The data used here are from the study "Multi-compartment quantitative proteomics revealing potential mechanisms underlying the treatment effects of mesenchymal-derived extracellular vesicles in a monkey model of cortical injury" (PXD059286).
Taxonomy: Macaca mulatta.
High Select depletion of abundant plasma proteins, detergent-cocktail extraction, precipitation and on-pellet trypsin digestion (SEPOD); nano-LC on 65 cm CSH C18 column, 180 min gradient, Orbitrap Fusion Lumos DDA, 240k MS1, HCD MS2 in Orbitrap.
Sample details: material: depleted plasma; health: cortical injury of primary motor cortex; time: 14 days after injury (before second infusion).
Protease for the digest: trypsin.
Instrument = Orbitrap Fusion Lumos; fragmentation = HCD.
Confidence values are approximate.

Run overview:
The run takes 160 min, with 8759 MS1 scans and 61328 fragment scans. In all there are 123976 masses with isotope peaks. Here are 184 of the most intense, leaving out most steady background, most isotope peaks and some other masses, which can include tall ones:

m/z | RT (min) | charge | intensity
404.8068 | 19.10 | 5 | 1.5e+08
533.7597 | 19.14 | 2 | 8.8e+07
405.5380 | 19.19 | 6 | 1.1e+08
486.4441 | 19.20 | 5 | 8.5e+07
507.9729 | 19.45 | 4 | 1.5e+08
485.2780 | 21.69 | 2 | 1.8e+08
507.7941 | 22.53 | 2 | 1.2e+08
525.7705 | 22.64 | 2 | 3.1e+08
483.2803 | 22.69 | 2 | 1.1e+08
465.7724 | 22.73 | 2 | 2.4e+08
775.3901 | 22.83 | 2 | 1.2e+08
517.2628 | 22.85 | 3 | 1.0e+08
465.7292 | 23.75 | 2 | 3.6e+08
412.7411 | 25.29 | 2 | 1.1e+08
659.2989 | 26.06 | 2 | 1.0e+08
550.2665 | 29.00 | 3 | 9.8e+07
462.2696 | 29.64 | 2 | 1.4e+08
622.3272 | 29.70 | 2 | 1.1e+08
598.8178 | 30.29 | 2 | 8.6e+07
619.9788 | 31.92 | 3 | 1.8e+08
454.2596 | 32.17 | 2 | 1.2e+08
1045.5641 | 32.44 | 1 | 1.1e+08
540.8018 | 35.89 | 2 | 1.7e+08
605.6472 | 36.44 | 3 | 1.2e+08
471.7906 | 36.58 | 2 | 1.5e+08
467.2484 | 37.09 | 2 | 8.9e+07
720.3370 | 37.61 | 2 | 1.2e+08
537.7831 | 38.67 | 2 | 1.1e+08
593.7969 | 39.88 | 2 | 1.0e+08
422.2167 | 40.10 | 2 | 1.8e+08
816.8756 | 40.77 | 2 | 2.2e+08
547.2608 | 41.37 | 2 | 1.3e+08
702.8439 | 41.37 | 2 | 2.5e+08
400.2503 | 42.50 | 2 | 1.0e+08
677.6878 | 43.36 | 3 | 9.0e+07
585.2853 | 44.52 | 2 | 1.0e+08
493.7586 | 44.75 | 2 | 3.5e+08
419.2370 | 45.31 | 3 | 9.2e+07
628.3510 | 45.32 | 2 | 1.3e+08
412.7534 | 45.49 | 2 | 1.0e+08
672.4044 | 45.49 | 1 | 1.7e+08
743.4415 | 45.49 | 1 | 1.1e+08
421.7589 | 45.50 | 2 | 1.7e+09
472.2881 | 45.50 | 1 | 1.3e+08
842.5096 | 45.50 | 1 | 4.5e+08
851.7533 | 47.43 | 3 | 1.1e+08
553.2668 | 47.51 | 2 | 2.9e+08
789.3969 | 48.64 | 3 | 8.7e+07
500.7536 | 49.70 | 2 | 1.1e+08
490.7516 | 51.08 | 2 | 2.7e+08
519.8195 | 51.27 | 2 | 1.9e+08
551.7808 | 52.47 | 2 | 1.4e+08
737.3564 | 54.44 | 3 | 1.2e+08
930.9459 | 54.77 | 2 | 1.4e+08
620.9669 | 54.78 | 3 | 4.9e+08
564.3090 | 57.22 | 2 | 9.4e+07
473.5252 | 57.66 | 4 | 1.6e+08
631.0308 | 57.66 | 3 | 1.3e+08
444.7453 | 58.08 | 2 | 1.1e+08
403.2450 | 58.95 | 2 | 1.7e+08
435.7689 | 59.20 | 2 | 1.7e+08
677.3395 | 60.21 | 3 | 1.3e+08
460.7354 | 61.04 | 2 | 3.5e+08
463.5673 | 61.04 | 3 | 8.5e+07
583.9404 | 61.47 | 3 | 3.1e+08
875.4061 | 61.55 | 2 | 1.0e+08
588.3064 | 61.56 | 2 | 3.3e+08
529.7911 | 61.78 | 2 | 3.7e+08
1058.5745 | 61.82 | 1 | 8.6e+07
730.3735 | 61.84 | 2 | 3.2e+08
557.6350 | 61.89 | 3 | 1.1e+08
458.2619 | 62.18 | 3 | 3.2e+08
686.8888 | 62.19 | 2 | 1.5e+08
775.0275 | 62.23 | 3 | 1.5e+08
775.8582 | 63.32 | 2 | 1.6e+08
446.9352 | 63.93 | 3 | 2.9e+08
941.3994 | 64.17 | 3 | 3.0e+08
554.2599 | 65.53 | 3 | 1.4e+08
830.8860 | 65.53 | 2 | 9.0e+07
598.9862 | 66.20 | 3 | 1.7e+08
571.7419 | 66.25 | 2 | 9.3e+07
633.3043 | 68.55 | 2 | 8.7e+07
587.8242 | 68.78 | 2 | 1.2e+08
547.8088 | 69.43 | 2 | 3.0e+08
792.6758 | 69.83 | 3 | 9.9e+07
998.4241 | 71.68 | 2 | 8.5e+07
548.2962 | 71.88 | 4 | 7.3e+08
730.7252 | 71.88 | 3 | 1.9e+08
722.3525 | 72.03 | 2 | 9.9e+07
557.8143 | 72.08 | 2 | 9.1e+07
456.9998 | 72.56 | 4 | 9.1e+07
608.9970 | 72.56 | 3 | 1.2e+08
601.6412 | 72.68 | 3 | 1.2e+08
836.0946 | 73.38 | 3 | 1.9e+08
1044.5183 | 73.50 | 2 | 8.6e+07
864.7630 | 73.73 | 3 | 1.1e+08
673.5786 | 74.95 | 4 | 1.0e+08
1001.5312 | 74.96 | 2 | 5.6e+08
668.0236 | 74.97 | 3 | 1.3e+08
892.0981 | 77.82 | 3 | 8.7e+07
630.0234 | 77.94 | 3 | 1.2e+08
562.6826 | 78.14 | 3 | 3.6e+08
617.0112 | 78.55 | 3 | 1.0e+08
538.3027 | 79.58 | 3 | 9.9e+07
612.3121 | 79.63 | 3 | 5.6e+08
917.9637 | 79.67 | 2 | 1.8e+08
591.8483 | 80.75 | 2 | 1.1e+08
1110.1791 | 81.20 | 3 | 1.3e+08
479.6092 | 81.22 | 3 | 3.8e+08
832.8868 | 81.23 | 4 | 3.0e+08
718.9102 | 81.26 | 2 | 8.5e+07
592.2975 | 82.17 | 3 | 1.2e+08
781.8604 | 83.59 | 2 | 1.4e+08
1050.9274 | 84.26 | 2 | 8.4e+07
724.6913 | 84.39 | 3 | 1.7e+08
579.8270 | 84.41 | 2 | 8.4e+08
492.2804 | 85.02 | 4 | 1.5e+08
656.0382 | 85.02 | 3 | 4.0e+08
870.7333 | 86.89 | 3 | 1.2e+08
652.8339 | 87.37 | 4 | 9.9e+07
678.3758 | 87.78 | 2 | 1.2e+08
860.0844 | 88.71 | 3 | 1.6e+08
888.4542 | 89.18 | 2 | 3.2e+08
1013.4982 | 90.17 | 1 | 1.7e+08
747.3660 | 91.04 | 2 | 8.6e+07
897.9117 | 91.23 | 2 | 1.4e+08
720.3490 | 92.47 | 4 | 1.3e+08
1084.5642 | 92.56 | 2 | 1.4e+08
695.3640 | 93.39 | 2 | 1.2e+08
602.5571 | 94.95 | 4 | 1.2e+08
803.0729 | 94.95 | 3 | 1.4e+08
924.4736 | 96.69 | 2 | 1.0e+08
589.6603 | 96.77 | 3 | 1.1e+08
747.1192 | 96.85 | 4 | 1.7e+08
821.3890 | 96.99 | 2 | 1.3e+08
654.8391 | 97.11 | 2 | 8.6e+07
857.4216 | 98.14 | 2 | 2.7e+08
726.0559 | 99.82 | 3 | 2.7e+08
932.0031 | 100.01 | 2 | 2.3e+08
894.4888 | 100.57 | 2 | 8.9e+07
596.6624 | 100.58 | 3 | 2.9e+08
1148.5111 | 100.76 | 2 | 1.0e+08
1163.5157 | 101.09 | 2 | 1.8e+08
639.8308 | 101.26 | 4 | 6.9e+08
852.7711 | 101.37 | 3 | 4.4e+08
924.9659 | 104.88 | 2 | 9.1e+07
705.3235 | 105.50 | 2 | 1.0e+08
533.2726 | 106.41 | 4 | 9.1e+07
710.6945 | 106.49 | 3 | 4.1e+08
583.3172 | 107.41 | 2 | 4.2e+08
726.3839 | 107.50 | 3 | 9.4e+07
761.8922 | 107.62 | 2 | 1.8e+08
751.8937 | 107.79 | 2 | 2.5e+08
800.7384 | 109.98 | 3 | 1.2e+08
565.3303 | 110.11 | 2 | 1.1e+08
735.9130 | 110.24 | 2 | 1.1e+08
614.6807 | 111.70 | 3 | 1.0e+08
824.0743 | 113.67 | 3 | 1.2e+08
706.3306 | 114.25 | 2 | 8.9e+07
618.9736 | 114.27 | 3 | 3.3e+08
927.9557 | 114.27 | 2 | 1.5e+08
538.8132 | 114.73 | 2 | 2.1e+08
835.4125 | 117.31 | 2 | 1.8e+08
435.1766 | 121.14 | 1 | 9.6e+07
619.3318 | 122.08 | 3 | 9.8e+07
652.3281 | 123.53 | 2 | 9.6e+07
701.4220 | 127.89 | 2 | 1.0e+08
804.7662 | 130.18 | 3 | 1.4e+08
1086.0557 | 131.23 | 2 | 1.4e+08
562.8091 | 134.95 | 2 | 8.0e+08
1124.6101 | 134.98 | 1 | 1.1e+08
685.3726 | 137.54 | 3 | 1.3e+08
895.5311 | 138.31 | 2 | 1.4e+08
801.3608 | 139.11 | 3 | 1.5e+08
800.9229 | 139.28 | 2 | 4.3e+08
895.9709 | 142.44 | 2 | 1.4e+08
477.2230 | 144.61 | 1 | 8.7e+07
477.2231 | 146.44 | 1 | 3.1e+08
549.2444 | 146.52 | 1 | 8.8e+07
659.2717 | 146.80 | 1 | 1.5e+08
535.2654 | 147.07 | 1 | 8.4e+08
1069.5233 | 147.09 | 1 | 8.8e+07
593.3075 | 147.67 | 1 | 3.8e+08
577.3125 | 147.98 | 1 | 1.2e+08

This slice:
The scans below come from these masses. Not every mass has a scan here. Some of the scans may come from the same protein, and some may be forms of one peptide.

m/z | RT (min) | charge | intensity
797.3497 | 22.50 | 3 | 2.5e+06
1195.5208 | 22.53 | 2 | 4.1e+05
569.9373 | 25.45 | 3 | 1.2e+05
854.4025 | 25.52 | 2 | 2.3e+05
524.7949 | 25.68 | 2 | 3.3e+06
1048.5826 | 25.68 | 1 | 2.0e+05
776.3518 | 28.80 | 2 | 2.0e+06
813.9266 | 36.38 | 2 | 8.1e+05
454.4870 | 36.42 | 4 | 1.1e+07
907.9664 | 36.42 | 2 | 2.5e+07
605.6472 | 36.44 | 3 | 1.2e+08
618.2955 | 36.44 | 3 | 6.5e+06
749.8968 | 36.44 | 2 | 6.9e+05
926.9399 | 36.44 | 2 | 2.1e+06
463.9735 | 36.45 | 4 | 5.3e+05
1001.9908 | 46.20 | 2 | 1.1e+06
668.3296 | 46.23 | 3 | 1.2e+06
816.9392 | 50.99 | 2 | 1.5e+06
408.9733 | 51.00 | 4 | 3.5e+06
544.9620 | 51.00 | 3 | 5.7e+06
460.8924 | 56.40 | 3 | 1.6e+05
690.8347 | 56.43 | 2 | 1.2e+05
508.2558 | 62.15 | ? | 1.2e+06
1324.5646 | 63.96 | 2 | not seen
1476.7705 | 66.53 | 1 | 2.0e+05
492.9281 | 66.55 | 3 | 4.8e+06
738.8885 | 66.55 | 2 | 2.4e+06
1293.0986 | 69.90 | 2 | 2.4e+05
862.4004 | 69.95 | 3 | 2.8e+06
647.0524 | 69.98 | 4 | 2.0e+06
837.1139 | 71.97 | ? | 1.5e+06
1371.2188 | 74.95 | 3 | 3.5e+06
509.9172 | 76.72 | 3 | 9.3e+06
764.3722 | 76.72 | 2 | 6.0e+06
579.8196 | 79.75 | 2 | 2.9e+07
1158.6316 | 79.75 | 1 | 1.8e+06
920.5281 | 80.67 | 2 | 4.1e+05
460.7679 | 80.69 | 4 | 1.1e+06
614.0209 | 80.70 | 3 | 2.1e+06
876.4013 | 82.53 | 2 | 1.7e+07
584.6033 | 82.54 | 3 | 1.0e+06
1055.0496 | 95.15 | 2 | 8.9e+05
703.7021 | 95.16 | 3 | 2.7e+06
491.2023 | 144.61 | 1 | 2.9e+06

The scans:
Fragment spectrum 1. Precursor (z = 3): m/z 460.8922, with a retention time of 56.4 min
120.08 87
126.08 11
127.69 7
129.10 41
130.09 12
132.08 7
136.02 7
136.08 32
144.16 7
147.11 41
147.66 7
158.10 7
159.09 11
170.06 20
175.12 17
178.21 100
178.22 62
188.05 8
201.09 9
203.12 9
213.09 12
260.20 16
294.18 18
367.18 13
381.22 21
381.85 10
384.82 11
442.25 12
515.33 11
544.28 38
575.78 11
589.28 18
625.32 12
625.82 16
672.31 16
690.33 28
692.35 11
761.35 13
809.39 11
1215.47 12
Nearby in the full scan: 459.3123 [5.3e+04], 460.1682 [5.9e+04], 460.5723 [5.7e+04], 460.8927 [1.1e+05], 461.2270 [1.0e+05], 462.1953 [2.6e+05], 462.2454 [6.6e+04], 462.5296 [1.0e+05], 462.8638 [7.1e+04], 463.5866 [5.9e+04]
Best hit: MVRSDTFYSFK (confident, 99%)
From: Cystatin kininogen-type domain-containing protein (KNG1, G7MK69)
Interpreted peaks: 120.08 [F immonium]; 129.10 [y1-H2O]; 130.09 [y1-NH3]; 136.08 [Y immonium]; 147.11 [y1]; 203.12 [a2]; 294.18 [y2]; 381.22 [y3]; 544.28 [y4]; 575.78 [y9++]; 589.28 [b5]; 625.32 [y10++]; 625.82 [y10++ 13C]; 672.31 [b6-H2O]; 690.33 [b6]

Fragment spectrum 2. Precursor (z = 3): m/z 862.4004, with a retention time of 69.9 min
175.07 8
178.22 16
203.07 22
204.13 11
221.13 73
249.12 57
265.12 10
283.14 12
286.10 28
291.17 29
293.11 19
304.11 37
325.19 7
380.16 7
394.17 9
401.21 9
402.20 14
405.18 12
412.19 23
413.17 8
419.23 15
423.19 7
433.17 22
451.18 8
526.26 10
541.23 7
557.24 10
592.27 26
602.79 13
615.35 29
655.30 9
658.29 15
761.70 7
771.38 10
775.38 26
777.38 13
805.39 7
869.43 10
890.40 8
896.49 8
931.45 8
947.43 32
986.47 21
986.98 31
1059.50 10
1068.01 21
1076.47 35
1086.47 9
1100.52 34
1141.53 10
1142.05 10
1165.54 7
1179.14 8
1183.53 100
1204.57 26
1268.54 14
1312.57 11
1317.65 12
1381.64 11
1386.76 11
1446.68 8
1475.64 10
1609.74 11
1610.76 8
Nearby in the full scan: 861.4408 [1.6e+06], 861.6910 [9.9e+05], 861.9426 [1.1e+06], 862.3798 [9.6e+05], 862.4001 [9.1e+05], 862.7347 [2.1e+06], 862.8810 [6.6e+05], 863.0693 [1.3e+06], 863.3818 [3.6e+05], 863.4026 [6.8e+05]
Best hit: SDTFYSFKYEIKEGDC[+57.0215]PVQSGK (confident, 99%)
From: Cystatin kininogen-type domain-containing protein (KNG1, G7MK69)
Interpreted peaks: 175.07 [a2]; 203.07 [b2]; 204.13 [y2]; 221.13 [int TF-CO]; 249.12 [int TF]; 265.12 [int YE-CO]; 286.10 [b3-H2O]; 291.17 [y3]; 293.11 [int YE]; 304.11 [b3]; 325.19 [int PVQ]; 394.17 [int TFY-H2O]; 401.21 [y4-H2O]; 402.20 [y4-NH3]; 412.19 [int TFY]; 419.23 [y4]; 423.19 [a4]; 433.17 [b4-H2O]; 451.18 [b4]; 602.79 [y11++]; 615.35 [y6]; 775.38 [y7]; 805.39 [y14++]; 869.43 [y15++]; 890.40 [y8]; 947.43 [y9]; 986.47 [y17++]; 986.98 [y17++ 13C]; 1059.50 [y18-NH3++]; 1068.01 [y18++]; 1076.47 [y10]; 1141.53 [y19++]; 1204.57 [y11]; 1268.54 [b10]; 1317.65 [y12]; 1381.64 [b11]; 1446.68 [y13]; 1609.74 [y14]

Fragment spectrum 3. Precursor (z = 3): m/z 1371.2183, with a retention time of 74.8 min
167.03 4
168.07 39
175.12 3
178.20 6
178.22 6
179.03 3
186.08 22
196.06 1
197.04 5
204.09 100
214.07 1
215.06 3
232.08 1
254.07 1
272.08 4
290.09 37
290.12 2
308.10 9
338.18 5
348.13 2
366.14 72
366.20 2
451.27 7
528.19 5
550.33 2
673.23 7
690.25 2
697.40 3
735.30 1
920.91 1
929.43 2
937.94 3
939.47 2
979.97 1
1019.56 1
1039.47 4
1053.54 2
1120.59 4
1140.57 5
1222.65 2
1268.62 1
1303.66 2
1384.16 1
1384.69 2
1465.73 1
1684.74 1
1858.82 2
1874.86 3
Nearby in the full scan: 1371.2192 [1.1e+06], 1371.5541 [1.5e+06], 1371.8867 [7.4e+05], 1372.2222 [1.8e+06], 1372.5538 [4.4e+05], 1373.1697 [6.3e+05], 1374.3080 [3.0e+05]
Best hit: YNSQN[+2236.7623]QSNNQFVLYR (fairly confident, 90%)
From: Cystatin kininogen-type domain-containing protein (KNG1, G7MK69)
Interpreted peaks: 168.07 [ox HexNAc-2H2O]; 175.12 [y1]; 186.08 [ox HexNAc-H2O]; 204.09 [ox HexNAc]; 290.09 [ox NeuGc-H2O]; 308.10 [ox NeuGc]; 338.18 [y2]; 366.14 [ox HexHexNAc]; 451.27 [y3]; 528.19 [ox Hex2HexNAc]; 550.33 [y4]; 697.40 [y5]; 735.30 [b6]; 937.94 [Y0++]; 1039.47 [Y1++]; 1053.54 [y8]; 1140.57 [y9]; 1268.62 [y10]; 1874.86 [Y0]

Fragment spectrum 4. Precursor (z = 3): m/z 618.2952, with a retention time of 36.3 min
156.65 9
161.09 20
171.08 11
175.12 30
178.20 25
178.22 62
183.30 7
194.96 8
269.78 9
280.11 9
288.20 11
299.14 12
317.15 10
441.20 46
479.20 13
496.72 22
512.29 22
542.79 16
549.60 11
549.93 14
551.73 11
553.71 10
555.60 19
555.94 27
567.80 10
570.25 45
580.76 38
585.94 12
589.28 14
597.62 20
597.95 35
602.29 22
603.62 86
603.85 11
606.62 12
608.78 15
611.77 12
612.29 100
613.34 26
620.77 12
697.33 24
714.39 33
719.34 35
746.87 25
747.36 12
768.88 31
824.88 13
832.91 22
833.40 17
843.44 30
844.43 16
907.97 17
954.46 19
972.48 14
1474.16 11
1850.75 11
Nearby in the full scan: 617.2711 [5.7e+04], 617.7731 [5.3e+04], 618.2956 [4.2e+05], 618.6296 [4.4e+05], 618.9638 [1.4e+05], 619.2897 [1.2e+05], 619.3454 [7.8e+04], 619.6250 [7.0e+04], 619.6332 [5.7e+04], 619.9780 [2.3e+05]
Best hit: STQVGEIKEETTSHLR and a calcium ion in place of two protons (+37.947 Da), position not fixed by the fragments (fairly confident, 90%)
From: a variant or close relative of Cystatin kininogen-type domain-containing protein (KNG1, G7MK69)
Interpreted peaks: 161.09 [a2]; 171.08 [b2-H2O]; 175.12 [y1]; 288.20 [y2]; 299.14 [b3-H2O]; 317.15 [b3]; 441.20 [b8++]; 496.72 [b9-H2O++]; 512.29 [y4]; 555.60 [y14+++]; 555.94 [y14+++ 13C]; 570.25 [b10++]; 589.28 [y15+++]; 611.77 [b11-H2O++]; 612.29 [p-H2O+++]; 613.34 [y5]; 620.77 [b11++]; 714.39 [y6]; 719.34 [y12++]; 768.88 [y13++]; 832.91 [y14++]; 843.44 [y7]; 954.46 [y8-H2O]; 972.48 [y8]

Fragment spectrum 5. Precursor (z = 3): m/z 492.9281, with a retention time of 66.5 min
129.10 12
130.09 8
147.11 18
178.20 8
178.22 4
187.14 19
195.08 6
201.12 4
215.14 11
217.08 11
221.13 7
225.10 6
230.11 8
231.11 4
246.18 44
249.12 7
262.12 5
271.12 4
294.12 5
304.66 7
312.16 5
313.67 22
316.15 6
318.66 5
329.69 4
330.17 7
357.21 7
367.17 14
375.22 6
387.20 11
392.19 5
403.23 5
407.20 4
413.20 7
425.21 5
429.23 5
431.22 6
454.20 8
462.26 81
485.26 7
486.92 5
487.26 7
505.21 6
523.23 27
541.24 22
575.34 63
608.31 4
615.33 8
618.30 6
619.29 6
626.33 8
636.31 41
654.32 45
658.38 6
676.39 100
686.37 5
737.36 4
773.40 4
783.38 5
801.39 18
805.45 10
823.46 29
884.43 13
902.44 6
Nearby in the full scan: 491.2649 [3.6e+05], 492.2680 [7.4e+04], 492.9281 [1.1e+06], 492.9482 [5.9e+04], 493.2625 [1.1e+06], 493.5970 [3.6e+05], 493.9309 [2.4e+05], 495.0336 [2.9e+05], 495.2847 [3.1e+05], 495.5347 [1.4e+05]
Best hit: TQHSSLFTLSEVK (confident, 99%)
From: Cystatin kininogen-type domain-containing protein (KNG1, G7MK69)
Interpreted peaks: 129.10 [y1-H2O]; 130.09 [y1-NH3]; 147.11 [y1]; 187.14 [int TL-CO]; 201.12 [int SL]; 215.14 [int TL]; 217.08 [int SE]; 221.13 [int FT-CO]; 225.10 [int HS]; 230.11 [b2]; 231.11 [int FT-H2O]; 246.18 [y2]; 249.12 [int FT]; 262.12 [b5-H2O++]; 271.12 [b5++]; 312.16 [int LSE-H2O]; 316.15 [int SEV]; 318.66 [b6-H2O++]; 329.69 [y6-H2O++]; 330.17 [int LSE]; 357.21 [y3-H2O]; 367.17 [b3]; 375.22 [y3]; 392.19 [b7-H2O++]; 403.23 [y7-H2O++]; 425.21 [int HSSL]; 431.22 [int TLSE]; 454.20 [b4]; 462.26 [y4]; 486.92 [p-H2O+++]; 487.26 [p-H2O+++ 13C]; 523.23 [b5-H2O]; 541.24 [b5]; 575.34 [y5]; 615.33 [y11-H2O++]; 626.33 [a6]; 636.31 [b6-H2O]; 654.32 [b6]; 658.38 [y6-H2O]; 676.39 [y6]; 773.40 [a7]; 783.38 [b7-H2O]; 801.39 [b7]; 805.45 [y7-H2O]; 823.46 [y7]; 884.43 [b8-H2O]; 902.44 [b8]

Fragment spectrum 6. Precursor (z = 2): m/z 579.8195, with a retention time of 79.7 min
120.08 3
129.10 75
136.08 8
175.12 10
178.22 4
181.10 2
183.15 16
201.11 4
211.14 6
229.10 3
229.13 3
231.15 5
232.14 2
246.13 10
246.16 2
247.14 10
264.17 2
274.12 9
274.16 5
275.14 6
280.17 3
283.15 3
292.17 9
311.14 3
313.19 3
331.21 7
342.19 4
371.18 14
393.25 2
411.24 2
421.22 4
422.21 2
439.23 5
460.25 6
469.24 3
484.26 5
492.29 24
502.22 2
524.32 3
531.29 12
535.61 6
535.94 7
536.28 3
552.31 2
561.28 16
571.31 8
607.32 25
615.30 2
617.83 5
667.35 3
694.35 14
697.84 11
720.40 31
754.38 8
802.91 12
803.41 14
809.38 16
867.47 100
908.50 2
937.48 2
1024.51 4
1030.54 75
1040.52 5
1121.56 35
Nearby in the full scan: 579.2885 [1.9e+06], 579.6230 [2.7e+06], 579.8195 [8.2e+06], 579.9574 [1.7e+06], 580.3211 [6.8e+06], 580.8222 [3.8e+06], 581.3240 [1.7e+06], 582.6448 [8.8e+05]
Best hit: KYFIDFVAR (confident, 99%)
From: Cystatin kininogen-type domain-containing protein (KNG1, G7MK69)
Interpreted peaks: 120.08 [F immonium]; 136.08 [Y immonium]; 175.12 [y1]; 229.13 [y2-NH3]; 246.16 [y2]; 247.14 [int FV]; 264.17 [a2]; 274.16 [b2-H2O]; 275.14 [b2-NH3]; 283.15 [int YF-CO]; 292.17 [b2]; 311.14 [int YF]; 411.24 [a3]; 421.22 [b3-H2O]; 422.21 [b3-NH3]; 439.23 [b3]; 492.29 [y4]; 571.31 [p-NH3++]; 607.32 [y5]; 667.35 [b5]; 720.40 [y6]; 867.47 [y7]; 1030.54 [y8]

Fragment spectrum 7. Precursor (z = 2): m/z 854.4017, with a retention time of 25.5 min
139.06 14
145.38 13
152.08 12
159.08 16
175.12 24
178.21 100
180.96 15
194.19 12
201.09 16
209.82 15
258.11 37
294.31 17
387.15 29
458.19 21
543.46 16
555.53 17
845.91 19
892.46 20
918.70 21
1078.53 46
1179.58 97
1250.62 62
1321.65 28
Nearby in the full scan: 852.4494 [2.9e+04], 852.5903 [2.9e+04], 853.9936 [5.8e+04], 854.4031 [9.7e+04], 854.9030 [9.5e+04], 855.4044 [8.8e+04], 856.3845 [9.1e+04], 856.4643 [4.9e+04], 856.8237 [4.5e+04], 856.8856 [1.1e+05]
Best hit: DAAEAATGEC[+57.0215]TATVGKR (fairly confident, 90%)
From: Cystatin kininogen-type domain-containing protein (KNG1, G7MK69)
Interpreted peaks: 159.08 [a2]; 175.12 [y1]; 201.09 [int AE]; 258.11 [b3]; 387.15 [b4]; 458.19 [b5]; 892.46 [y8]; 1078.53 [y10]; 1179.58 [y11]; 1250.62 [y12]; 1321.65 [y13]

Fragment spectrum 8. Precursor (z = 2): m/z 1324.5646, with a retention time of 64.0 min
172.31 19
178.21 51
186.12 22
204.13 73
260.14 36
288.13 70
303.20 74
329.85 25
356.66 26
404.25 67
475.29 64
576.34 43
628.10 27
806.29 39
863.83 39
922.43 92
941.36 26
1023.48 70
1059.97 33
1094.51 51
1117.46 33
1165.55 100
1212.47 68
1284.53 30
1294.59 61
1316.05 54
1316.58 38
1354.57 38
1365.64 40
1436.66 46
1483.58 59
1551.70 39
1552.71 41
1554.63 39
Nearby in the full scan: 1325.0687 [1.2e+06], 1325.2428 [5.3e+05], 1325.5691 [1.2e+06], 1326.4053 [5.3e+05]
Best hit: TWQDC[+57.0215]DYKDAAEAATGEC[+57.0215]TATVGK (confident, 99%)
From: Cystatin kininogen-type domain-containing protein (KNG1, G7MK69)
Interpreted peaks: 186.12 [y2-H2O]; 204.13 [y2]; 260.14 [a2]; 288.13 [b2]; 303.20 [y3]; 404.25 [y4]; 475.29 [y5]; 576.34 [y6]; 806.29 [b6]; 922.43 [y9]; 1023.48 [y10]; 1094.51 [y11]; 1165.55 [y12]; 1212.47 [b9]; 1294.59 [y13]; 1316.05 [p-NH3++]; 1365.64 [y14]; 1436.66 [y15]; 1483.58 [b12]; 1551.70 [y16]; 1552.71 [y16 13C]; 1554.63 [b13]

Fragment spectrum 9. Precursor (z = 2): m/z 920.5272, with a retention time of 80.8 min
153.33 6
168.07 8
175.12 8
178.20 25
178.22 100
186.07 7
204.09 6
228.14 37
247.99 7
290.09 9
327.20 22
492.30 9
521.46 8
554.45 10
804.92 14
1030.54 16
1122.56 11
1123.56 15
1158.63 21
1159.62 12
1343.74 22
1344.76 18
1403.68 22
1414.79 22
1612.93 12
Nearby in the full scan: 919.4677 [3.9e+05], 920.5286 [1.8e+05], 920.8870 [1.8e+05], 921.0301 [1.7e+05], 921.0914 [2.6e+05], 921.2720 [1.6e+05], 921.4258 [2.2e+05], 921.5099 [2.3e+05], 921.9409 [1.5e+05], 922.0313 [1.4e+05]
Relative to scan 6, the neutral mass is about 681.42 Da heavier. Recurring here: that scan's y1, y4 and y8.
Best hit: VQVVAGKKYFIDFVAR (confident, 99%)
From: Cystatin kininogen-type domain-containing protein (KNG1, G7MK69)
Interpreted peaks: 175.12 [y1]; 228.14 [b2]; 327.20 [b3]; 492.30 [y4]; 1030.54 [y8]; 1158.63 [y9]; 1343.74 [y11]; 1414.79 [y12]; 1612.93 [y14]

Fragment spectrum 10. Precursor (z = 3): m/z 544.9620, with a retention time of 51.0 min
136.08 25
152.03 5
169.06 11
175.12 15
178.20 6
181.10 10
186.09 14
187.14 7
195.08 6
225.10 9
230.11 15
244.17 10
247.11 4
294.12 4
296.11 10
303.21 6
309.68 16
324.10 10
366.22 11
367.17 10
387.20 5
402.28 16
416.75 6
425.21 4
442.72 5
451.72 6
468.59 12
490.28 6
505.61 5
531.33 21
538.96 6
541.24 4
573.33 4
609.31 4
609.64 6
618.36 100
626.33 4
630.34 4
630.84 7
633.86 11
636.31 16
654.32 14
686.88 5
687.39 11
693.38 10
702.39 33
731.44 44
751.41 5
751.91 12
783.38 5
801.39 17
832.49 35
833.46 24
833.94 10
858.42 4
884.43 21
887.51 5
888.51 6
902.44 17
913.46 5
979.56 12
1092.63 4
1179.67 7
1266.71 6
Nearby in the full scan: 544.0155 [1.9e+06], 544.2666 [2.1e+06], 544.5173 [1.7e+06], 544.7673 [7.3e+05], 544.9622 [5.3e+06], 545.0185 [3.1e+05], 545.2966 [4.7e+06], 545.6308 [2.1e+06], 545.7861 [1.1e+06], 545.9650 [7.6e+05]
Relative to scan 5, this peptide measures about 156.10 Da heavier. The peaks in common include scan 5's b2, b3, b5, b6, b7 and b8. Moved by the same mass: scan 5's y1 to 303.21 (y2 here), y2 to 402.28 (y3 here), y3 to 531.33 (y4 here), y4 to 618.36 (y5 here), y5 to 731.44 (y6 here).
Best hit: TQHSSLFTLSEVKR (confident, 99%)
From: Cystatin kininogen-type domain-containing protein (KNG1, G7MK69)
Interpreted peaks: 175.12 [y1]; 225.10 [int HS]; 230.11 [b2]; 303.21 [y2]; 309.68 [y5++]; 366.22 [y6++]; 367.17 [b3]; 402.28 [y3]; 416.75 [y7++]; 425.21 [int HSSL]; 442.72 [b8-H2O++]; 451.72 [b8++]; 468.59 [y12+++]; 490.28 [y8++]; 531.33 [y4]; 538.96 [p-H2O+++]; 541.24 [b5]; 618.36 [y5]; 626.33 [a6]; 633.86 [y11++]; 636.31 [b6-H2O]; 654.32 [b6]; 693.38 [y12-H2O++]; 702.39 [y12++]; 731.44 [y6]; 783.38 [b7-H2O]; 801.39 [b7]; 832.49 [y7]; 884.43 [b8-H2O]; 902.44 [b8]; 979.56 [y8]; 1092.63 [y9]; 1179.67 [y10]; 1266.71 [y11]

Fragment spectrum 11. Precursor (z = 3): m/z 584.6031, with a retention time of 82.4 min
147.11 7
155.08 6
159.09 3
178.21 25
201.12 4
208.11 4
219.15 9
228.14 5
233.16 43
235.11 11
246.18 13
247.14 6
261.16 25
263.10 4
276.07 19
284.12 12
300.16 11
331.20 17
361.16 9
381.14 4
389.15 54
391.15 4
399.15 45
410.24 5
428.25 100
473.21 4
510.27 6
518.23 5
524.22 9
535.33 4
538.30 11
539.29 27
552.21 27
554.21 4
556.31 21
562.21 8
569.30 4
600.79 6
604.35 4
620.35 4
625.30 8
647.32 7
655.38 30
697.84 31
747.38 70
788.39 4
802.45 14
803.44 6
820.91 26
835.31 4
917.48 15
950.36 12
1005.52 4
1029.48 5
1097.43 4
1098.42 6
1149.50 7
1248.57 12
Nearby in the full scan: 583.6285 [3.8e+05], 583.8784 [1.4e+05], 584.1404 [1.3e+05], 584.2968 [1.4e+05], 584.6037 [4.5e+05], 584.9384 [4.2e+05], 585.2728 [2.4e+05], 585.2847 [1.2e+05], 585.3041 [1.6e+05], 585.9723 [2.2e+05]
Best hit: C[+57.0215]DIYPGEDFVQPPSK (confident, 99%)
From: Cystatin kininogen-type domain-containing protein (KNG1, G7MK69)
Interpreted peaks: 147.11 [y1]; 155.08 [int PG]; 219.15 [int FV-CO]; 228.14 [int VQ]; 235.11 [int DF-CO]; 247.14 [int FV]; 263.10 [int DF]; 276.07 [b2]; 284.12 [int PGE]; 331.20 [y3]; 361.16 [a3]; 389.15 [b3]; 399.15 [int PGED]; 410.24 [y4-H2O]; 428.25 [y4]; 524.22 [a4]; 538.30 [y5-H2O]; 539.29 [y5-NH3]; 552.21 [b4]; 556.31 [y5]; 600.79 [y11++]; 655.38 [y6]; 802.45 [y7]; 917.48 [y8]; 950.36 [b8]; 1097.43 [b9]

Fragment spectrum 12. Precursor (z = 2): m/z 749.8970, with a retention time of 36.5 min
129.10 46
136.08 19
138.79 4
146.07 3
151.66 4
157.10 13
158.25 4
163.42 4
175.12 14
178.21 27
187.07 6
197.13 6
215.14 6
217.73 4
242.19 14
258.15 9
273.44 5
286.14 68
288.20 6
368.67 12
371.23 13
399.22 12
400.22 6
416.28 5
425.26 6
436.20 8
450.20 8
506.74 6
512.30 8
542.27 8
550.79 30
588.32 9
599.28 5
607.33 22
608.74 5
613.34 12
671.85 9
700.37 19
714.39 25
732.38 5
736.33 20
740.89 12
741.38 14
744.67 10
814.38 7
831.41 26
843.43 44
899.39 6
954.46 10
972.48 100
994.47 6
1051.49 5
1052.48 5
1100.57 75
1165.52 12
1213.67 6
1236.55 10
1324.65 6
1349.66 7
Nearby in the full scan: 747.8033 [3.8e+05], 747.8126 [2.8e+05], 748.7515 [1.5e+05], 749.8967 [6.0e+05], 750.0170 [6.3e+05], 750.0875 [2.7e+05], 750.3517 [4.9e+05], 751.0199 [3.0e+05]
Relative to scan 4, the neutral mass is about 354.08 Da lighter. The two peak together, so the shorter may have broken off the longer in the ion source. The peaks in common include scan 4's y1, y2, y4, y5, y6, y7 and y8.
Best hit: VGEIKEETTSHLR (confident, 99%)
From: a variant or close relative of Cystatin kininogen-type domain-containing protein (KNG1, G7MK69)
Interpreted peaks: 129.10 [a2]; 157.10 [b2]; 175.12 [y1]; 187.07 [int GE]; 242.19 [int IK]; 258.15 [a3]; 286.14 [b3]; 288.20 [y2]; 371.23 [a4]; 399.22 [b4]; 425.26 [y3]; 512.30 [y4]; 550.79 [y9++]; 607.33 [y10++]; 613.34 [y5]; 671.85 [y11++]; 700.37 [y12++]; 714.39 [y6]; 740.89 [p-H2O++]; 741.38 [p-NH3++]; 843.43 [y7]; 954.46 [y8-H2O]; 972.48 [y8]; 1100.57 [y9]

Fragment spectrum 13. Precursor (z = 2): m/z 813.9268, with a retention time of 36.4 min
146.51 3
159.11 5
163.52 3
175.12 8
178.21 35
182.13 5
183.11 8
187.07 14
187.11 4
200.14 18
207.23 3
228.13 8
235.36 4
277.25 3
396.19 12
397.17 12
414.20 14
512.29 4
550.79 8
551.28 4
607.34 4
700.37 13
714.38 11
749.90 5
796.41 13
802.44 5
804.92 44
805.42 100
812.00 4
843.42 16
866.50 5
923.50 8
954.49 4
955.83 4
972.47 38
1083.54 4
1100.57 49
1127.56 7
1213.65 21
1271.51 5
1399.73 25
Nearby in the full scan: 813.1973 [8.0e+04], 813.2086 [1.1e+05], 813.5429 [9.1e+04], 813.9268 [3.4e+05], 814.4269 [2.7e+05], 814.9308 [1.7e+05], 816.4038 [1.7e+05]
Compared with scan 12, the neutral mass is about 128.06 Da heavier. Recurring here: that scan's y4, y6, y7, y8, y9, y9++, y10++ and y12++. Shifted by that mass: scan 12's b3 to 414.20 (b4 here).
Best hit: QVGEIKEETTSHLR (confident, 99%)
From: a variant or close relative of Cystatin kininogen-type domain-containing protein (KNG1, G7MK69)
Interpreted peaks: 175.12 [y1]; 187.07 [int GE]; 200.14 [a2]; 228.13 [b2]; 396.19 [b4-H2O]; 397.17 [b4-NH3]; 414.20 [b4]; 512.29 [y4]; 550.79 [y9++]; 607.34 [y10++]; 700.37 [y12++]; 714.38 [y6]; 749.90 [y13++]; 804.92 [p-H2O++]; 805.42 [p-NH3++]; 843.42 [y7]; 972.47 [y8]; 1083.54 [y9-NH3]; 1100.57 [y9]; 1213.65 [y10]; 1399.73 [y12]

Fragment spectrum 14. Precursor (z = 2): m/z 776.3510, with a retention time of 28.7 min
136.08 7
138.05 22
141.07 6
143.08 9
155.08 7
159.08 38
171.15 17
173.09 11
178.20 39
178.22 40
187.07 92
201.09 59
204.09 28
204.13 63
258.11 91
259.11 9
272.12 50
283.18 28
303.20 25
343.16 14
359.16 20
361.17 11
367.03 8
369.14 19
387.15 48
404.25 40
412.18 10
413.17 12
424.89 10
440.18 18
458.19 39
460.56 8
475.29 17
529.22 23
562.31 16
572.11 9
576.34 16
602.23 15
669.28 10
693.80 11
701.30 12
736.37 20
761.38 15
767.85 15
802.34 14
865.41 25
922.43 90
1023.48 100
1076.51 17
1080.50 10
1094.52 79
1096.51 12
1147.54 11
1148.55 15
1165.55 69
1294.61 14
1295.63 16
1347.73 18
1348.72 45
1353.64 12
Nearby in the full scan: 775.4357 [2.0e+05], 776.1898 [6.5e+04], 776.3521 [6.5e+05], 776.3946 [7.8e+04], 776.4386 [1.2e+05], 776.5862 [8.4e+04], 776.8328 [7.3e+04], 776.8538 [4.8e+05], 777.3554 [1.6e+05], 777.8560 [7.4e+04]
Compared with scan 7, this peptide measures about 156.10 Da lighter. Recurring here: that scan's b3, b4 and b5. Shifted by that mass: scan 7's y8 to 736.37 (y7 here), y10 to 922.43 (y9 here), y11 to 1023.48 (y10 here), y12 to 1094.52 (y11 here), y13 to 1165.55 (y12 here).
Best hit: DAAEAATGEC[+57.0215]TATVGK (confident, 99%)
From: Cystatin kininogen-type domain-containing protein (KNG1, G7MK69)
Interpreted peaks: 143.08 [int AA]; 155.08 [int AT-H2O]; 159.08 [a2]; 173.09 [int AT]; 187.07 [b2]; 201.09 [int AE]; 204.13 [y2]; 258.11 [b3]; 272.12 [int AAE]; 303.20 [y3]; 343.16 [int AAEA]; 359.16 [a4]; 369.14 [b4-H2O]; 387.15 [b4]; 404.25 [y4]; 440.18 [b5-H2O]; 458.19 [b5]; 475.29 [y5]; 529.22 [b6]; 576.34 [y6]; 669.28 [b8-H2O]; 736.37 [y7]; 865.41 [y8]; 922.43 [y9]; 1023.48 [y10]; 1076.51 [y11-H2O]; 1094.52 [y11]; 1147.54 [y12-H2O]; 1165.55 [y12]

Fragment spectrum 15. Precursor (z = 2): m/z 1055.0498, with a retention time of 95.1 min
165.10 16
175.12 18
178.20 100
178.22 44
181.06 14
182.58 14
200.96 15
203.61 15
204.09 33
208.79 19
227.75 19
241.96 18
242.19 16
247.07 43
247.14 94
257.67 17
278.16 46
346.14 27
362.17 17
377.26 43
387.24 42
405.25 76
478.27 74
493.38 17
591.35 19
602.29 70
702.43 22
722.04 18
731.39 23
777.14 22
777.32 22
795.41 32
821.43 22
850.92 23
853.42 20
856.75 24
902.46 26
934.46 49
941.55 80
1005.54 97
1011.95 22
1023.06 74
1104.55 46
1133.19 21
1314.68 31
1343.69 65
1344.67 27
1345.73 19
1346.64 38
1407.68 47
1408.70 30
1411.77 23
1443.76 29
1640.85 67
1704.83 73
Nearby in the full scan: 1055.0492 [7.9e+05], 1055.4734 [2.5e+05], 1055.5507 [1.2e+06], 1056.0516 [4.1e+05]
Best hit: KIYPTVNC[+57.0215]QPLGM[+15.9949]ISLMK (fairly confident, 90%)
From: Cystatin kininogen-type domain-containing protein (KNG1, G7MK69)
Interpreted peaks: 242.19 [b2]; 278.16 [y2]; 362.17 [int YPT]; 377.26 [a3]; 387.24 [b3-H2O]; 405.25 [b3]; 478.27 [y4]; 591.35 [y5]; 702.43 [b6]; 795.41 [y7]; 850.92 [b15-H2O++]; 902.46 [y16-CH4SO++]; 934.46 [y16++]; 941.55 [y9-CH4SO]; 1005.54 [y9]; 1104.55 [b9]; 1314.68 [b11]; 1343.69 [y12-CH4SO]; 1407.68 [y12]; 1640.85 [y15-CH4SO]; 1704.83 [y15]

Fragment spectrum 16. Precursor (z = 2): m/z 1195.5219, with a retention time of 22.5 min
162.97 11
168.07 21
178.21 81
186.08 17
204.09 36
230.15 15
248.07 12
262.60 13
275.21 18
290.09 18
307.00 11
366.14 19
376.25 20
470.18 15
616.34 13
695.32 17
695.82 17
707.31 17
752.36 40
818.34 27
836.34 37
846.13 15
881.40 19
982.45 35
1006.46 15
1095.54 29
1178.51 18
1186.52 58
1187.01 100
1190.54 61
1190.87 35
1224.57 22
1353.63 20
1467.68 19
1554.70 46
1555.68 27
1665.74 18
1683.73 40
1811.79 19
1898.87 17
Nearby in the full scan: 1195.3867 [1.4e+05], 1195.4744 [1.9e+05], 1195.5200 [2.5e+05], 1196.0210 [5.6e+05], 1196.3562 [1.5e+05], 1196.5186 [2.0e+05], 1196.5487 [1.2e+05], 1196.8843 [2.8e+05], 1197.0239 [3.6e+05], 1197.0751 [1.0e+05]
Best hit: ETTC[+57.0215]SKESNEELTESC[+57.0215]ETKK (confident, 99%)
From: Cystatin kininogen-type domain-containing protein (KNG1, G7MK69)
Interpreted peaks: 230.15 [int TK]; 248.07 [int C[+57.0215]S]; 275.21 [y2]; 376.25 [y3]; 707.31 [b6]; 752.36 [y6]; 818.34 [b7-H2O]; 836.34 [b7]; 881.40 [y7]; 982.45 [y8]; 1095.54 [y9]; 1186.52 [p-H2O++]; 1187.01 [p-NH3++]; 1224.57 [y10]; 1353.63 [y11]; 1467.68 [y12]; 1554.70 [y13]; 1665.74 [y14-H2O]; 1683.73 [y14]; 1898.87 [y16]

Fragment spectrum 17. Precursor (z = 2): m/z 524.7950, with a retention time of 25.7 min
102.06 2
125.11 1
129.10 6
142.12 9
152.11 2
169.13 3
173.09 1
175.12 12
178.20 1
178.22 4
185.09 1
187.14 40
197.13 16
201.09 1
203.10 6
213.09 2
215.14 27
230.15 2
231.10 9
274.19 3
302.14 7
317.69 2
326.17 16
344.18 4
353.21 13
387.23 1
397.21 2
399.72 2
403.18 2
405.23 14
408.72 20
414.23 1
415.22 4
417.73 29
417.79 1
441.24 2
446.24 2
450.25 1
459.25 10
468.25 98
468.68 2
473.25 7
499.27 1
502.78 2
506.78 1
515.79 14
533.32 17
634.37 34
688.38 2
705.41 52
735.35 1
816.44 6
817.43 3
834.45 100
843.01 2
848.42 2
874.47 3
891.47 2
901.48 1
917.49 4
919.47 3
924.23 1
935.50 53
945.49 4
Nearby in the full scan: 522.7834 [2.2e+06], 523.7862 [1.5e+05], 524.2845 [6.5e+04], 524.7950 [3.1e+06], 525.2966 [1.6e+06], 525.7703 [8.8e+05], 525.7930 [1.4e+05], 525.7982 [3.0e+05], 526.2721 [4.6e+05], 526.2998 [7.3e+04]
Best hit: ITEATKMVR (confident, 99%)
From: Cystatin kininogen-type domain-containing protein (KNG1, G7MK69)
Interpreted peaks: 102.06 [E immonium]; 173.09 [int AT]; 175.12 [y1]; 187.14 [a2]; 197.13 [b2-H2O]; 201.09 [int EA]; 203.10 [int TE-CO]; 213.09 [int TE-H2O]; 215.14 [b2]; 230.15 [int TK]; 231.10 [int TE]; 274.19 [y2]; 302.14 [int TEA]; 317.69 [y5++]; 326.17 [b3-H2O]; 344.18 [b3]; 353.21 [y6++]; 387.23 [a4]; 397.21 [b4-H2O]; 403.18 [int TEAT]; 405.23 [y3]; 408.72 [y7-H2O++]; 415.22 [b4]; 417.73 [y7++]; 459.25 [y8-H2O++]; 468.25 [y8++]; 515.79 [p-H2O++]; 533.32 [y4]; 634.37 [y5]; 688.38 [y6-NH3]; 705.41 [y6]; 816.44 [y7-H2O]; 817.43 [y7-NH3]; 834.45 [y7]; 874.47 [b8]; 917.49 [y8-H2O]; 935.50 [y8]

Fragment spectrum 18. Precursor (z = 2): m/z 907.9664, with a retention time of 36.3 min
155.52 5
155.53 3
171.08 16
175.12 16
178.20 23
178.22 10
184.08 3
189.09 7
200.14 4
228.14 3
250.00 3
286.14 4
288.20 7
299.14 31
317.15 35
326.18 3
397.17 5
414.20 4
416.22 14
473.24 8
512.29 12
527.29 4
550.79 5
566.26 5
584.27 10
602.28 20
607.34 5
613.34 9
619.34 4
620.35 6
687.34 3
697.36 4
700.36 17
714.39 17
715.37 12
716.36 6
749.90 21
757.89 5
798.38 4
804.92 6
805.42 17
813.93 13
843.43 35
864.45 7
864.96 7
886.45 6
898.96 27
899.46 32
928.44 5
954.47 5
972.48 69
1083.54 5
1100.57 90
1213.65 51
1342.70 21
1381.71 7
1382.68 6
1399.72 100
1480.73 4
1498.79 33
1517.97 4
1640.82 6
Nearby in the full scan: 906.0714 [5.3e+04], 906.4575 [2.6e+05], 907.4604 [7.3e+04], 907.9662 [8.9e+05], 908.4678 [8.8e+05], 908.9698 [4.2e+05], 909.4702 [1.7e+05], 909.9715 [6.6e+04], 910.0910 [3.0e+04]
Relative to scan 4, the neutral mass is about 37.95 Da lighter. Recurring here: that scan's b3, y1, y2, y4, y5, y6, y7 and y8. Shifted by that mass, divided by the ion's charge: scan 4's y12++ to 700.36, y13++ to 749.90, y14++ to 813.93.
Best hit: STQVGEIKEETTSHLR (confident, 99%)
From: a variant or close relative of Cystatin kininogen-type domain-containing protein (KNG1, G7MK69)
Interpreted peaks: 171.08 [b2-H2O]; 175.12 [y1]; 189.09 [b2]; 200.14 [int QV-CO]; 228.14 [int QV]; 286.14 [int VGE]; 288.20 [y2]; 299.14 [b3-H2O]; 317.15 [b3]; 414.20 [int QVGE]; 416.22 [b4]; 473.24 [b5]; 512.29 [y4]; 550.79 [y9++]; 584.27 [b6-H2O]; 602.28 [b6]; 607.34 [y10++]; 613.34 [y5]; 700.36 [y12++]; 714.39 [y6]; 749.90 [y13++]; 804.92 [y14-H2O++]; 805.42 [y14-NH3++]; 813.93 [y14++]; 843.43 [y7]; 864.45 [y15++]; 898.96 [p-H2O++]; 899.46 [p-NH3++]; 972.48 [y8]; 1083.54 [b10-H2O]; 1100.57 [y9]; 1213.65 [y10]; 1342.70 [y11]; 1381.71 [y12-H2O]; 1382.68 [y12-NH3]; 1399.72 [y12]; 1498.79 [y13]; 1640.82 [b15]

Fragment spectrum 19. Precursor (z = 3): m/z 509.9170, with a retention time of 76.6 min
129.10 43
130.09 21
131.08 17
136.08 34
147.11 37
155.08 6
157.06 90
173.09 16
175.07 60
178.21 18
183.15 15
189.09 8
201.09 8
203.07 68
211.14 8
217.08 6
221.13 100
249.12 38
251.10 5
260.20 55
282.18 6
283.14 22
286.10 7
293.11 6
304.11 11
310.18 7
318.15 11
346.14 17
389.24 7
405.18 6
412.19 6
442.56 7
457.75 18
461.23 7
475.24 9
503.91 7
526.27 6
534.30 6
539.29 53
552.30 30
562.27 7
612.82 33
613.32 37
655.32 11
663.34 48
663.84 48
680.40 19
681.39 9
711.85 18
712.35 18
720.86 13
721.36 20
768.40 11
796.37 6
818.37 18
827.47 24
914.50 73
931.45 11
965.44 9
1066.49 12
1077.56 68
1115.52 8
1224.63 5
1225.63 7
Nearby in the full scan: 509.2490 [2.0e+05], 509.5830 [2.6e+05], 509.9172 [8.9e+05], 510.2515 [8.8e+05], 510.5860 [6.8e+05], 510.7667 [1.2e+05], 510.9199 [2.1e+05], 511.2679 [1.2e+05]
Against scan 2, this peptide measures about 1057.45 Da lighter. The peaks in common include scan 2's b2 and b3. Shifted by that mass, divided by the ion's charge: that scan's y11 to 147.11 (y1 here), y12 to 260.20 (y2 here), y13 to 389.24 (y3 here), y17++ to 457.75 (y7++ here), y18++ to 539.29 (y8++ here).
Best hit: SDTFYSFKYEIK (confident, 99%)
From: Cystatin kininogen-type domain-containing protein (KNG1, G7MK69)
Interpreted peaks: 129.10 [y1-H2O]; 130.09 [y1-NH3]; 136.08 [Y immonium]; 147.11 [y1]; 175.07 [a2]; 189.09 [int DT-CO]; 203.07 [b2]; 217.08 [int DT]; 221.13 [int TF-CO]; 249.12 [int TF]; 251.10 [int YS]; 260.20 [y2]; 286.10 [b3-H2O]; 293.11 [int YE]; 304.11 [b3]; 389.24 [y3]; 412.19 [int TFY]; 457.75 [y7++]; 503.91 [p-H2O+++]; 526.27 [int YSFK]; 534.30 [y4-H2O]; 539.29 [y8++]; 552.30 [y4]; 612.82 [y9++]; 613.32 [y9++ 13C]; 663.34 [y10++]; 663.84 [y10++ 13C]; 680.40 [y5]; 711.85 [y11-H2O++]; 712.35 [y11-H2O++ 13C]; 720.86 [y11++]; 721.36 [y11++ 13C]; 827.47 [y6]; 914.50 [y7]; 1077.56 [y8]; 1224.63 [y9]; 1225.63 [y9 13C]

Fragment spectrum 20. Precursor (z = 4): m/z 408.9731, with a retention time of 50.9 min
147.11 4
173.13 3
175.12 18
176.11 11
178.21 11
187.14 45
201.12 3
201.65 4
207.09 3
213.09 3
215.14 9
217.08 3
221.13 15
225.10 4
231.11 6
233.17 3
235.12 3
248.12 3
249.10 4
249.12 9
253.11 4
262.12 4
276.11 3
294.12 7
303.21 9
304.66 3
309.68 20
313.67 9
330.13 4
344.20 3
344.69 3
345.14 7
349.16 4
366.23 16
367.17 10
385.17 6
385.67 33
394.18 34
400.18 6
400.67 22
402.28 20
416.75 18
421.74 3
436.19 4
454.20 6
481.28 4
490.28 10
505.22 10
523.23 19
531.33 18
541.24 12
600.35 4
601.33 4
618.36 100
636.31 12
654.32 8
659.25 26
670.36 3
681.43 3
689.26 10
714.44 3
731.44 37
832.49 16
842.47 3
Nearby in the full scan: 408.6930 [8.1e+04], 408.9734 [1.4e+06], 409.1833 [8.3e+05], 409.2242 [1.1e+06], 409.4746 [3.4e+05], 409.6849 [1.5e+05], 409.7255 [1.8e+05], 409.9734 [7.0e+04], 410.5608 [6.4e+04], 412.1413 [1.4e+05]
Same neutral mass as scan 10, in a different charge state and at about the same time. Shared peaks include that scan's y4, y5, y5++, y6, y6++, y7, y7++ and y8++.
Best hit: TQHSSLFTLSEVKR (confident, 99%)
From: Cystatin kininogen-type domain-containing protein (KNG1, G7MK69)
Interpreted peaks: 173.13 [int SL-CO]; 175.12 [y1]; 187.14 [int TL-CO]; 201.12 [int SL]; 201.65 [y3++]; 207.09 [int HS-H2O]; 213.09 [b2-NH3]; 215.14 [int TL]; 217.08 [int SE]; 221.13 [int FT-CO]; 225.10 [int HS]; 231.11 [int FT-H2O]; 249.12 [int FT]; 262.12 [b5-H2O++]; 303.21 [y2]; 309.68 [y5++]; 349.16 [b3-H2O]; 366.23 [y6++]; 367.17 [b3]; 402.28 [y3]; 416.75 [y7++]; 436.19 [b4-H2O]; 454.20 [b4]; 481.28 [y8-H2O++]; 490.28 [y8++]; 523.23 [b5-H2O]; 531.33 [y4]; 541.24 [b5]; 600.35 [y5-H2O]; 601.33 [y5-NH3]; 618.36 [y5]; 636.31 [b6-H2O]; 654.32 [b6]; 731.44 [y6]; 832.49 [y7]

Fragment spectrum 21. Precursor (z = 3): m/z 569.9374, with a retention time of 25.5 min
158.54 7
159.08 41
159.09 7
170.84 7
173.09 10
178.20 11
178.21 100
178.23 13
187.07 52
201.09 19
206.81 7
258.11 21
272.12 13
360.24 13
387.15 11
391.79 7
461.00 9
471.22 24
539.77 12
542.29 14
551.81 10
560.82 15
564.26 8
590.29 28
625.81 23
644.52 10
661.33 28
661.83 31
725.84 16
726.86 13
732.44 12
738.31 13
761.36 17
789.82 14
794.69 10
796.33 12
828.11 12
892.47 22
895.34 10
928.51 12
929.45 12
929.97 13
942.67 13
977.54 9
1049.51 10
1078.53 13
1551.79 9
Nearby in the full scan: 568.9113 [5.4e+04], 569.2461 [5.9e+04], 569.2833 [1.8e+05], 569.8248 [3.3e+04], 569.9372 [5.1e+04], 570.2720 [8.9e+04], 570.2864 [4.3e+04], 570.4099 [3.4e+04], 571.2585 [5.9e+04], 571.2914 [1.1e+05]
Same neutral mass as scan 7, at another charge and at about the same time. Shared peaks include that scan's b3, b4, y8 and y10.
Best hit: DAAEAATGEC[+57.0215]TATVGKR (confident, 99%)
From: Cystatin kininogen-type domain-containing protein (KNG1, G7MK69)
Interpreted peaks: 159.08 [a2]; 173.09 [int AT]; 187.07 [b2]; 201.09 [int AE]; 258.11 [b3]; 272.12 [int AAE]; 360.24 [y3]; 387.15 [b4]; 539.77 [y10++]; 564.26 [p-NH3+++]; 590.29 [y11++]; 625.81 [y12++]; 661.33 [y13++]; 661.83 [y13++ 13C]; 725.84 [y14++]; 732.44 [y7]; 761.36 [y15++]; 892.47 [y8]; 1078.53 [y10]

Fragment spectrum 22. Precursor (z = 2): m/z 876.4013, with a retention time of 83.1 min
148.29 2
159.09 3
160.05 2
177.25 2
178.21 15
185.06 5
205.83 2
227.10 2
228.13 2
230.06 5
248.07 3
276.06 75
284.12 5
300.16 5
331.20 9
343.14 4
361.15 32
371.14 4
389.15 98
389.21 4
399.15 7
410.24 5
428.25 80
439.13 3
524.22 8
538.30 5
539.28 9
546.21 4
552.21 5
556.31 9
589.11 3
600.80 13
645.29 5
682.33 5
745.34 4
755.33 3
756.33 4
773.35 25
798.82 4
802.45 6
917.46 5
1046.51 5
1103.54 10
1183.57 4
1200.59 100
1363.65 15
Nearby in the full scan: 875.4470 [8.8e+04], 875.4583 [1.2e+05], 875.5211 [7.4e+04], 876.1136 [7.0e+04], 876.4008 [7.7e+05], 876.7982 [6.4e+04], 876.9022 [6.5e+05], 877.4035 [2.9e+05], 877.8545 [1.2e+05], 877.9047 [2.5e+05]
Same neutral mass as scan 11, in a different charge state. The peaks in common include that scan's b2, b3, b4, y3, y4, y5, y7 and y11++.
Best hit: C[+57.0215]DIYPGEDFVQPPSK (confident, 99%)
From: Cystatin kininogen-type domain-containing protein (KNG1, G7MK69)
Interpreted peaks: 228.13 [int VQ]; 248.07 [a2]; 276.06 [b2]; 284.12 [int PGE]; 331.20 [y3]; 361.15 [a3]; 371.14 [b3-H2O]; 389.15 [b3]; 399.15 [int PGED]; 410.24 [y4-H2O]; 428.25 [y4]; 524.22 [a4]; 538.30 [y5-H2O]; 539.28 [y5-NH3]; 552.21 [b4]; 556.31 [y5]; 600.80 [y11++]; 645.29 [int PGEDFV]; 682.33 [y12++]; 802.45 [y7]; 1046.51 [y9]; 1103.54 [y10]; 1183.57 [y11-NH3]; 1200.59 [y11]; 1363.65 [y12]

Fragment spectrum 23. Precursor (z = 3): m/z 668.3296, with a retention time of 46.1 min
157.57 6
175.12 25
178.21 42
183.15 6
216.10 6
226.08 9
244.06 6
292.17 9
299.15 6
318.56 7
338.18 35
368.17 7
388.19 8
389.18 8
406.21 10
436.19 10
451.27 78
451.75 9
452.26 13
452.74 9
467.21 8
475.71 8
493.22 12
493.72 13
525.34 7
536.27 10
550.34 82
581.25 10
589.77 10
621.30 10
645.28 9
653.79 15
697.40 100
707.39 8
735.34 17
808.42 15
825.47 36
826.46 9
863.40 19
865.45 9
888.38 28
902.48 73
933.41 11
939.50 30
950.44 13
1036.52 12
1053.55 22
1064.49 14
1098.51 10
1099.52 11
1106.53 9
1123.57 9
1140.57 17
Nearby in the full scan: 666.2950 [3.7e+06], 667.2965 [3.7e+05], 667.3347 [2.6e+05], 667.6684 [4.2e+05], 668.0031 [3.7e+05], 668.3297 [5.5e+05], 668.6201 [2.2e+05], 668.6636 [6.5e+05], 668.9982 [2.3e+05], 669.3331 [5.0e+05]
Best hit: KYNSQNQSNNQFVLYR (confident, 99%)
From: Cystatin kininogen-type domain-containing protein (KNG1, G7MK69)
Interpreted peaks: 175.12 [y1]; 216.10 [int SQ]; 292.17 [b2]; 338.18 [y2]; 368.17 [b6++]; 388.19 [b3-H2O]; 389.18 [b3-NH3]; 406.21 [b3]; 451.27 [y3]; 467.21 [b8-NH3++]; 550.34 [y4]; 581.25 [b10-NH3++]; 589.77 [b10++]; 621.30 [b5]; 645.28 [b11-NH3++]; 653.79 [b11++]; 697.40 [y5]; 735.34 [b6]; 808.42 [y6-NH3]; 825.47 [y6]; 863.40 [b7]; 933.41 [b8-NH3]; 939.50 [y7]; 950.44 [b8]; 1036.52 [y8-NH3]; 1053.55 [y8]; 1064.49 [b9]; 1123.57 [y9-NH3]; 1140.57 [y9]

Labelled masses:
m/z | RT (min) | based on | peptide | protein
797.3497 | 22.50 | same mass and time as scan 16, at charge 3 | ETTC[+57.0215]SKESNEELTESC[+57.0215]ETKK | KNG1
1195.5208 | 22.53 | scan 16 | ETTC[+57.0215]SKESNEELTESC[+57.0215]ETKK | KNG1
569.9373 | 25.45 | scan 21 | DAAEAATGEC[+57.0215]TATVGKR | KNG1
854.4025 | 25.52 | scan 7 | DAAEAATGEC[+57.0215]TATVGKR | KNG1
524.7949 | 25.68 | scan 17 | ITEATKMVR | KNG1
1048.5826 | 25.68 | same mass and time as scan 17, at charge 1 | ITEATKMVR | KNG1
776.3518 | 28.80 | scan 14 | DAAEAATGEC[+57.0215]TATVGK | KNG1
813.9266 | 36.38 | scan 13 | QVGEIKEETTSHLR | a variant or close relative of KNG1
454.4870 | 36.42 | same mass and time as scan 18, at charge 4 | STQVGEIKEETTSHLR | a variant or close relative of KNG1
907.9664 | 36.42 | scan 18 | STQVGEIKEETTSHLR | a variant or close relative of KNG1
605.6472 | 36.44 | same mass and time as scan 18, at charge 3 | STQVGEIKEETTSHLR | a variant or close relative of KNG1
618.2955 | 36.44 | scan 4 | STQVGEIKEETTSHLR + a calcium ion in place of two protons (+37.947 Da) (site open) | a variant or close relative of KNG1
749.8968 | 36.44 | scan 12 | VGEIKEETTSHLR | a variant or close relative of KNG1
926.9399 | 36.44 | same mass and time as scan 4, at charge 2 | STQVGEIKEETTSHLR and a calcium ion in place of two protons (+37.947 Da), position not fixed by the fragments | a variant or close relative of KNG1
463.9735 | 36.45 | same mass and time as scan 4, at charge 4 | STQVGEIKEETTSHLR with a calcium ion in place of two protons (+37.947 Da) (unlocalised) | a variant or close relative of KNG1
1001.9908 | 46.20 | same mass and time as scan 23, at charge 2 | KYNSQNQSNNQFVLYR | KNG1
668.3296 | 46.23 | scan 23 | KYNSQNQSNNQFVLYR | KNG1
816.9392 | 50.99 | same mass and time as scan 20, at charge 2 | TQHSSLFTLSEVKR | KNG1
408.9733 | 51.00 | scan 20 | TQHSSLFTLSEVKR | KNG1
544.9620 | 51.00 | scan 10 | TQHSSLFTLSEVKR | KNG1
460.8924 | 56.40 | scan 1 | MVRSDTFYSFK | KNG1
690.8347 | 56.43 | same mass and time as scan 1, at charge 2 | MVRSDTFYSFK | KNG1
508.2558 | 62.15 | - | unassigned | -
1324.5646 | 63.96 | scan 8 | TWQDC[+57.0215]DYKDAAEAATGEC[+57.0215]TATVGK | KNG1
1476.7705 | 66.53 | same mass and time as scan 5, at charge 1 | TQHSSLFTLSEVK | KNG1
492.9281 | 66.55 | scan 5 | TQHSSLFTLSEVK | KNG1
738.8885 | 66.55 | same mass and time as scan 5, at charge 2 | TQHSSLFTLSEVK | KNG1
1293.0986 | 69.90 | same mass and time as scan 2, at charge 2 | SDTFYSFKYEIKEGDC[+57.0215]PVQSGK | KNG1
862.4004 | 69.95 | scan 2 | SDTFYSFKYEIKEGDC[+57.0215]PVQSGK | KNG1
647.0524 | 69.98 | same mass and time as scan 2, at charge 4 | SDTFYSFKYEIKEGDC[+57.0215]PVQSGK | KNG1
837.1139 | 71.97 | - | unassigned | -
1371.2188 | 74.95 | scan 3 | YNSQN[+2236.7623]QSNNQFVLYR | KNG1
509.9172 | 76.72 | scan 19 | SDTFYSFKYEIK | KNG1
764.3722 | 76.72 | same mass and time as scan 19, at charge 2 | SDTFYSFKYEIK | KNG1
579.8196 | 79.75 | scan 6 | KYFIDFVAR | KNG1
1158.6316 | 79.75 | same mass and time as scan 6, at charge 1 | KYFIDFVAR | KNG1
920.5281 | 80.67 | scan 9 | VQVVAGKKYFIDFVAR | KNG1
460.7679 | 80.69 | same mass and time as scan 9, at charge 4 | VQVVAGKKYFIDFVAR | KNG1
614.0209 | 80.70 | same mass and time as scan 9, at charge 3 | VQVVAGKKYFIDFVAR | KNG1
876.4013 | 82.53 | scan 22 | C[+57.0215]DIYPGEDFVQPPSK | KNG1
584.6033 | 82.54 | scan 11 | C[+57.0215]DIYPGEDFVQPPSK | KNG1
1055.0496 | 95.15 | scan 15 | KIYPTVNC[+57.0215]QPLGM[+15.9949]ISLMK | KNG1
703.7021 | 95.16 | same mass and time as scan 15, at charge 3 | KIYPTVNC[+57.0215]QPLGM[+15.9949]ISLMK | KNG1
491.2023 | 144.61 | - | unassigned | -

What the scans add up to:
- Scans 1, 2, 3, 4, 5, 6, 7, 8, 9, 10, 11, 12, 13, 14, 15, 16, 17, 18, 19, 20, 21, 22 and 23: 19 peptides of Cystatin kininogen-type domain-containing protein (KNG1, G7MK69) or of its close relatives.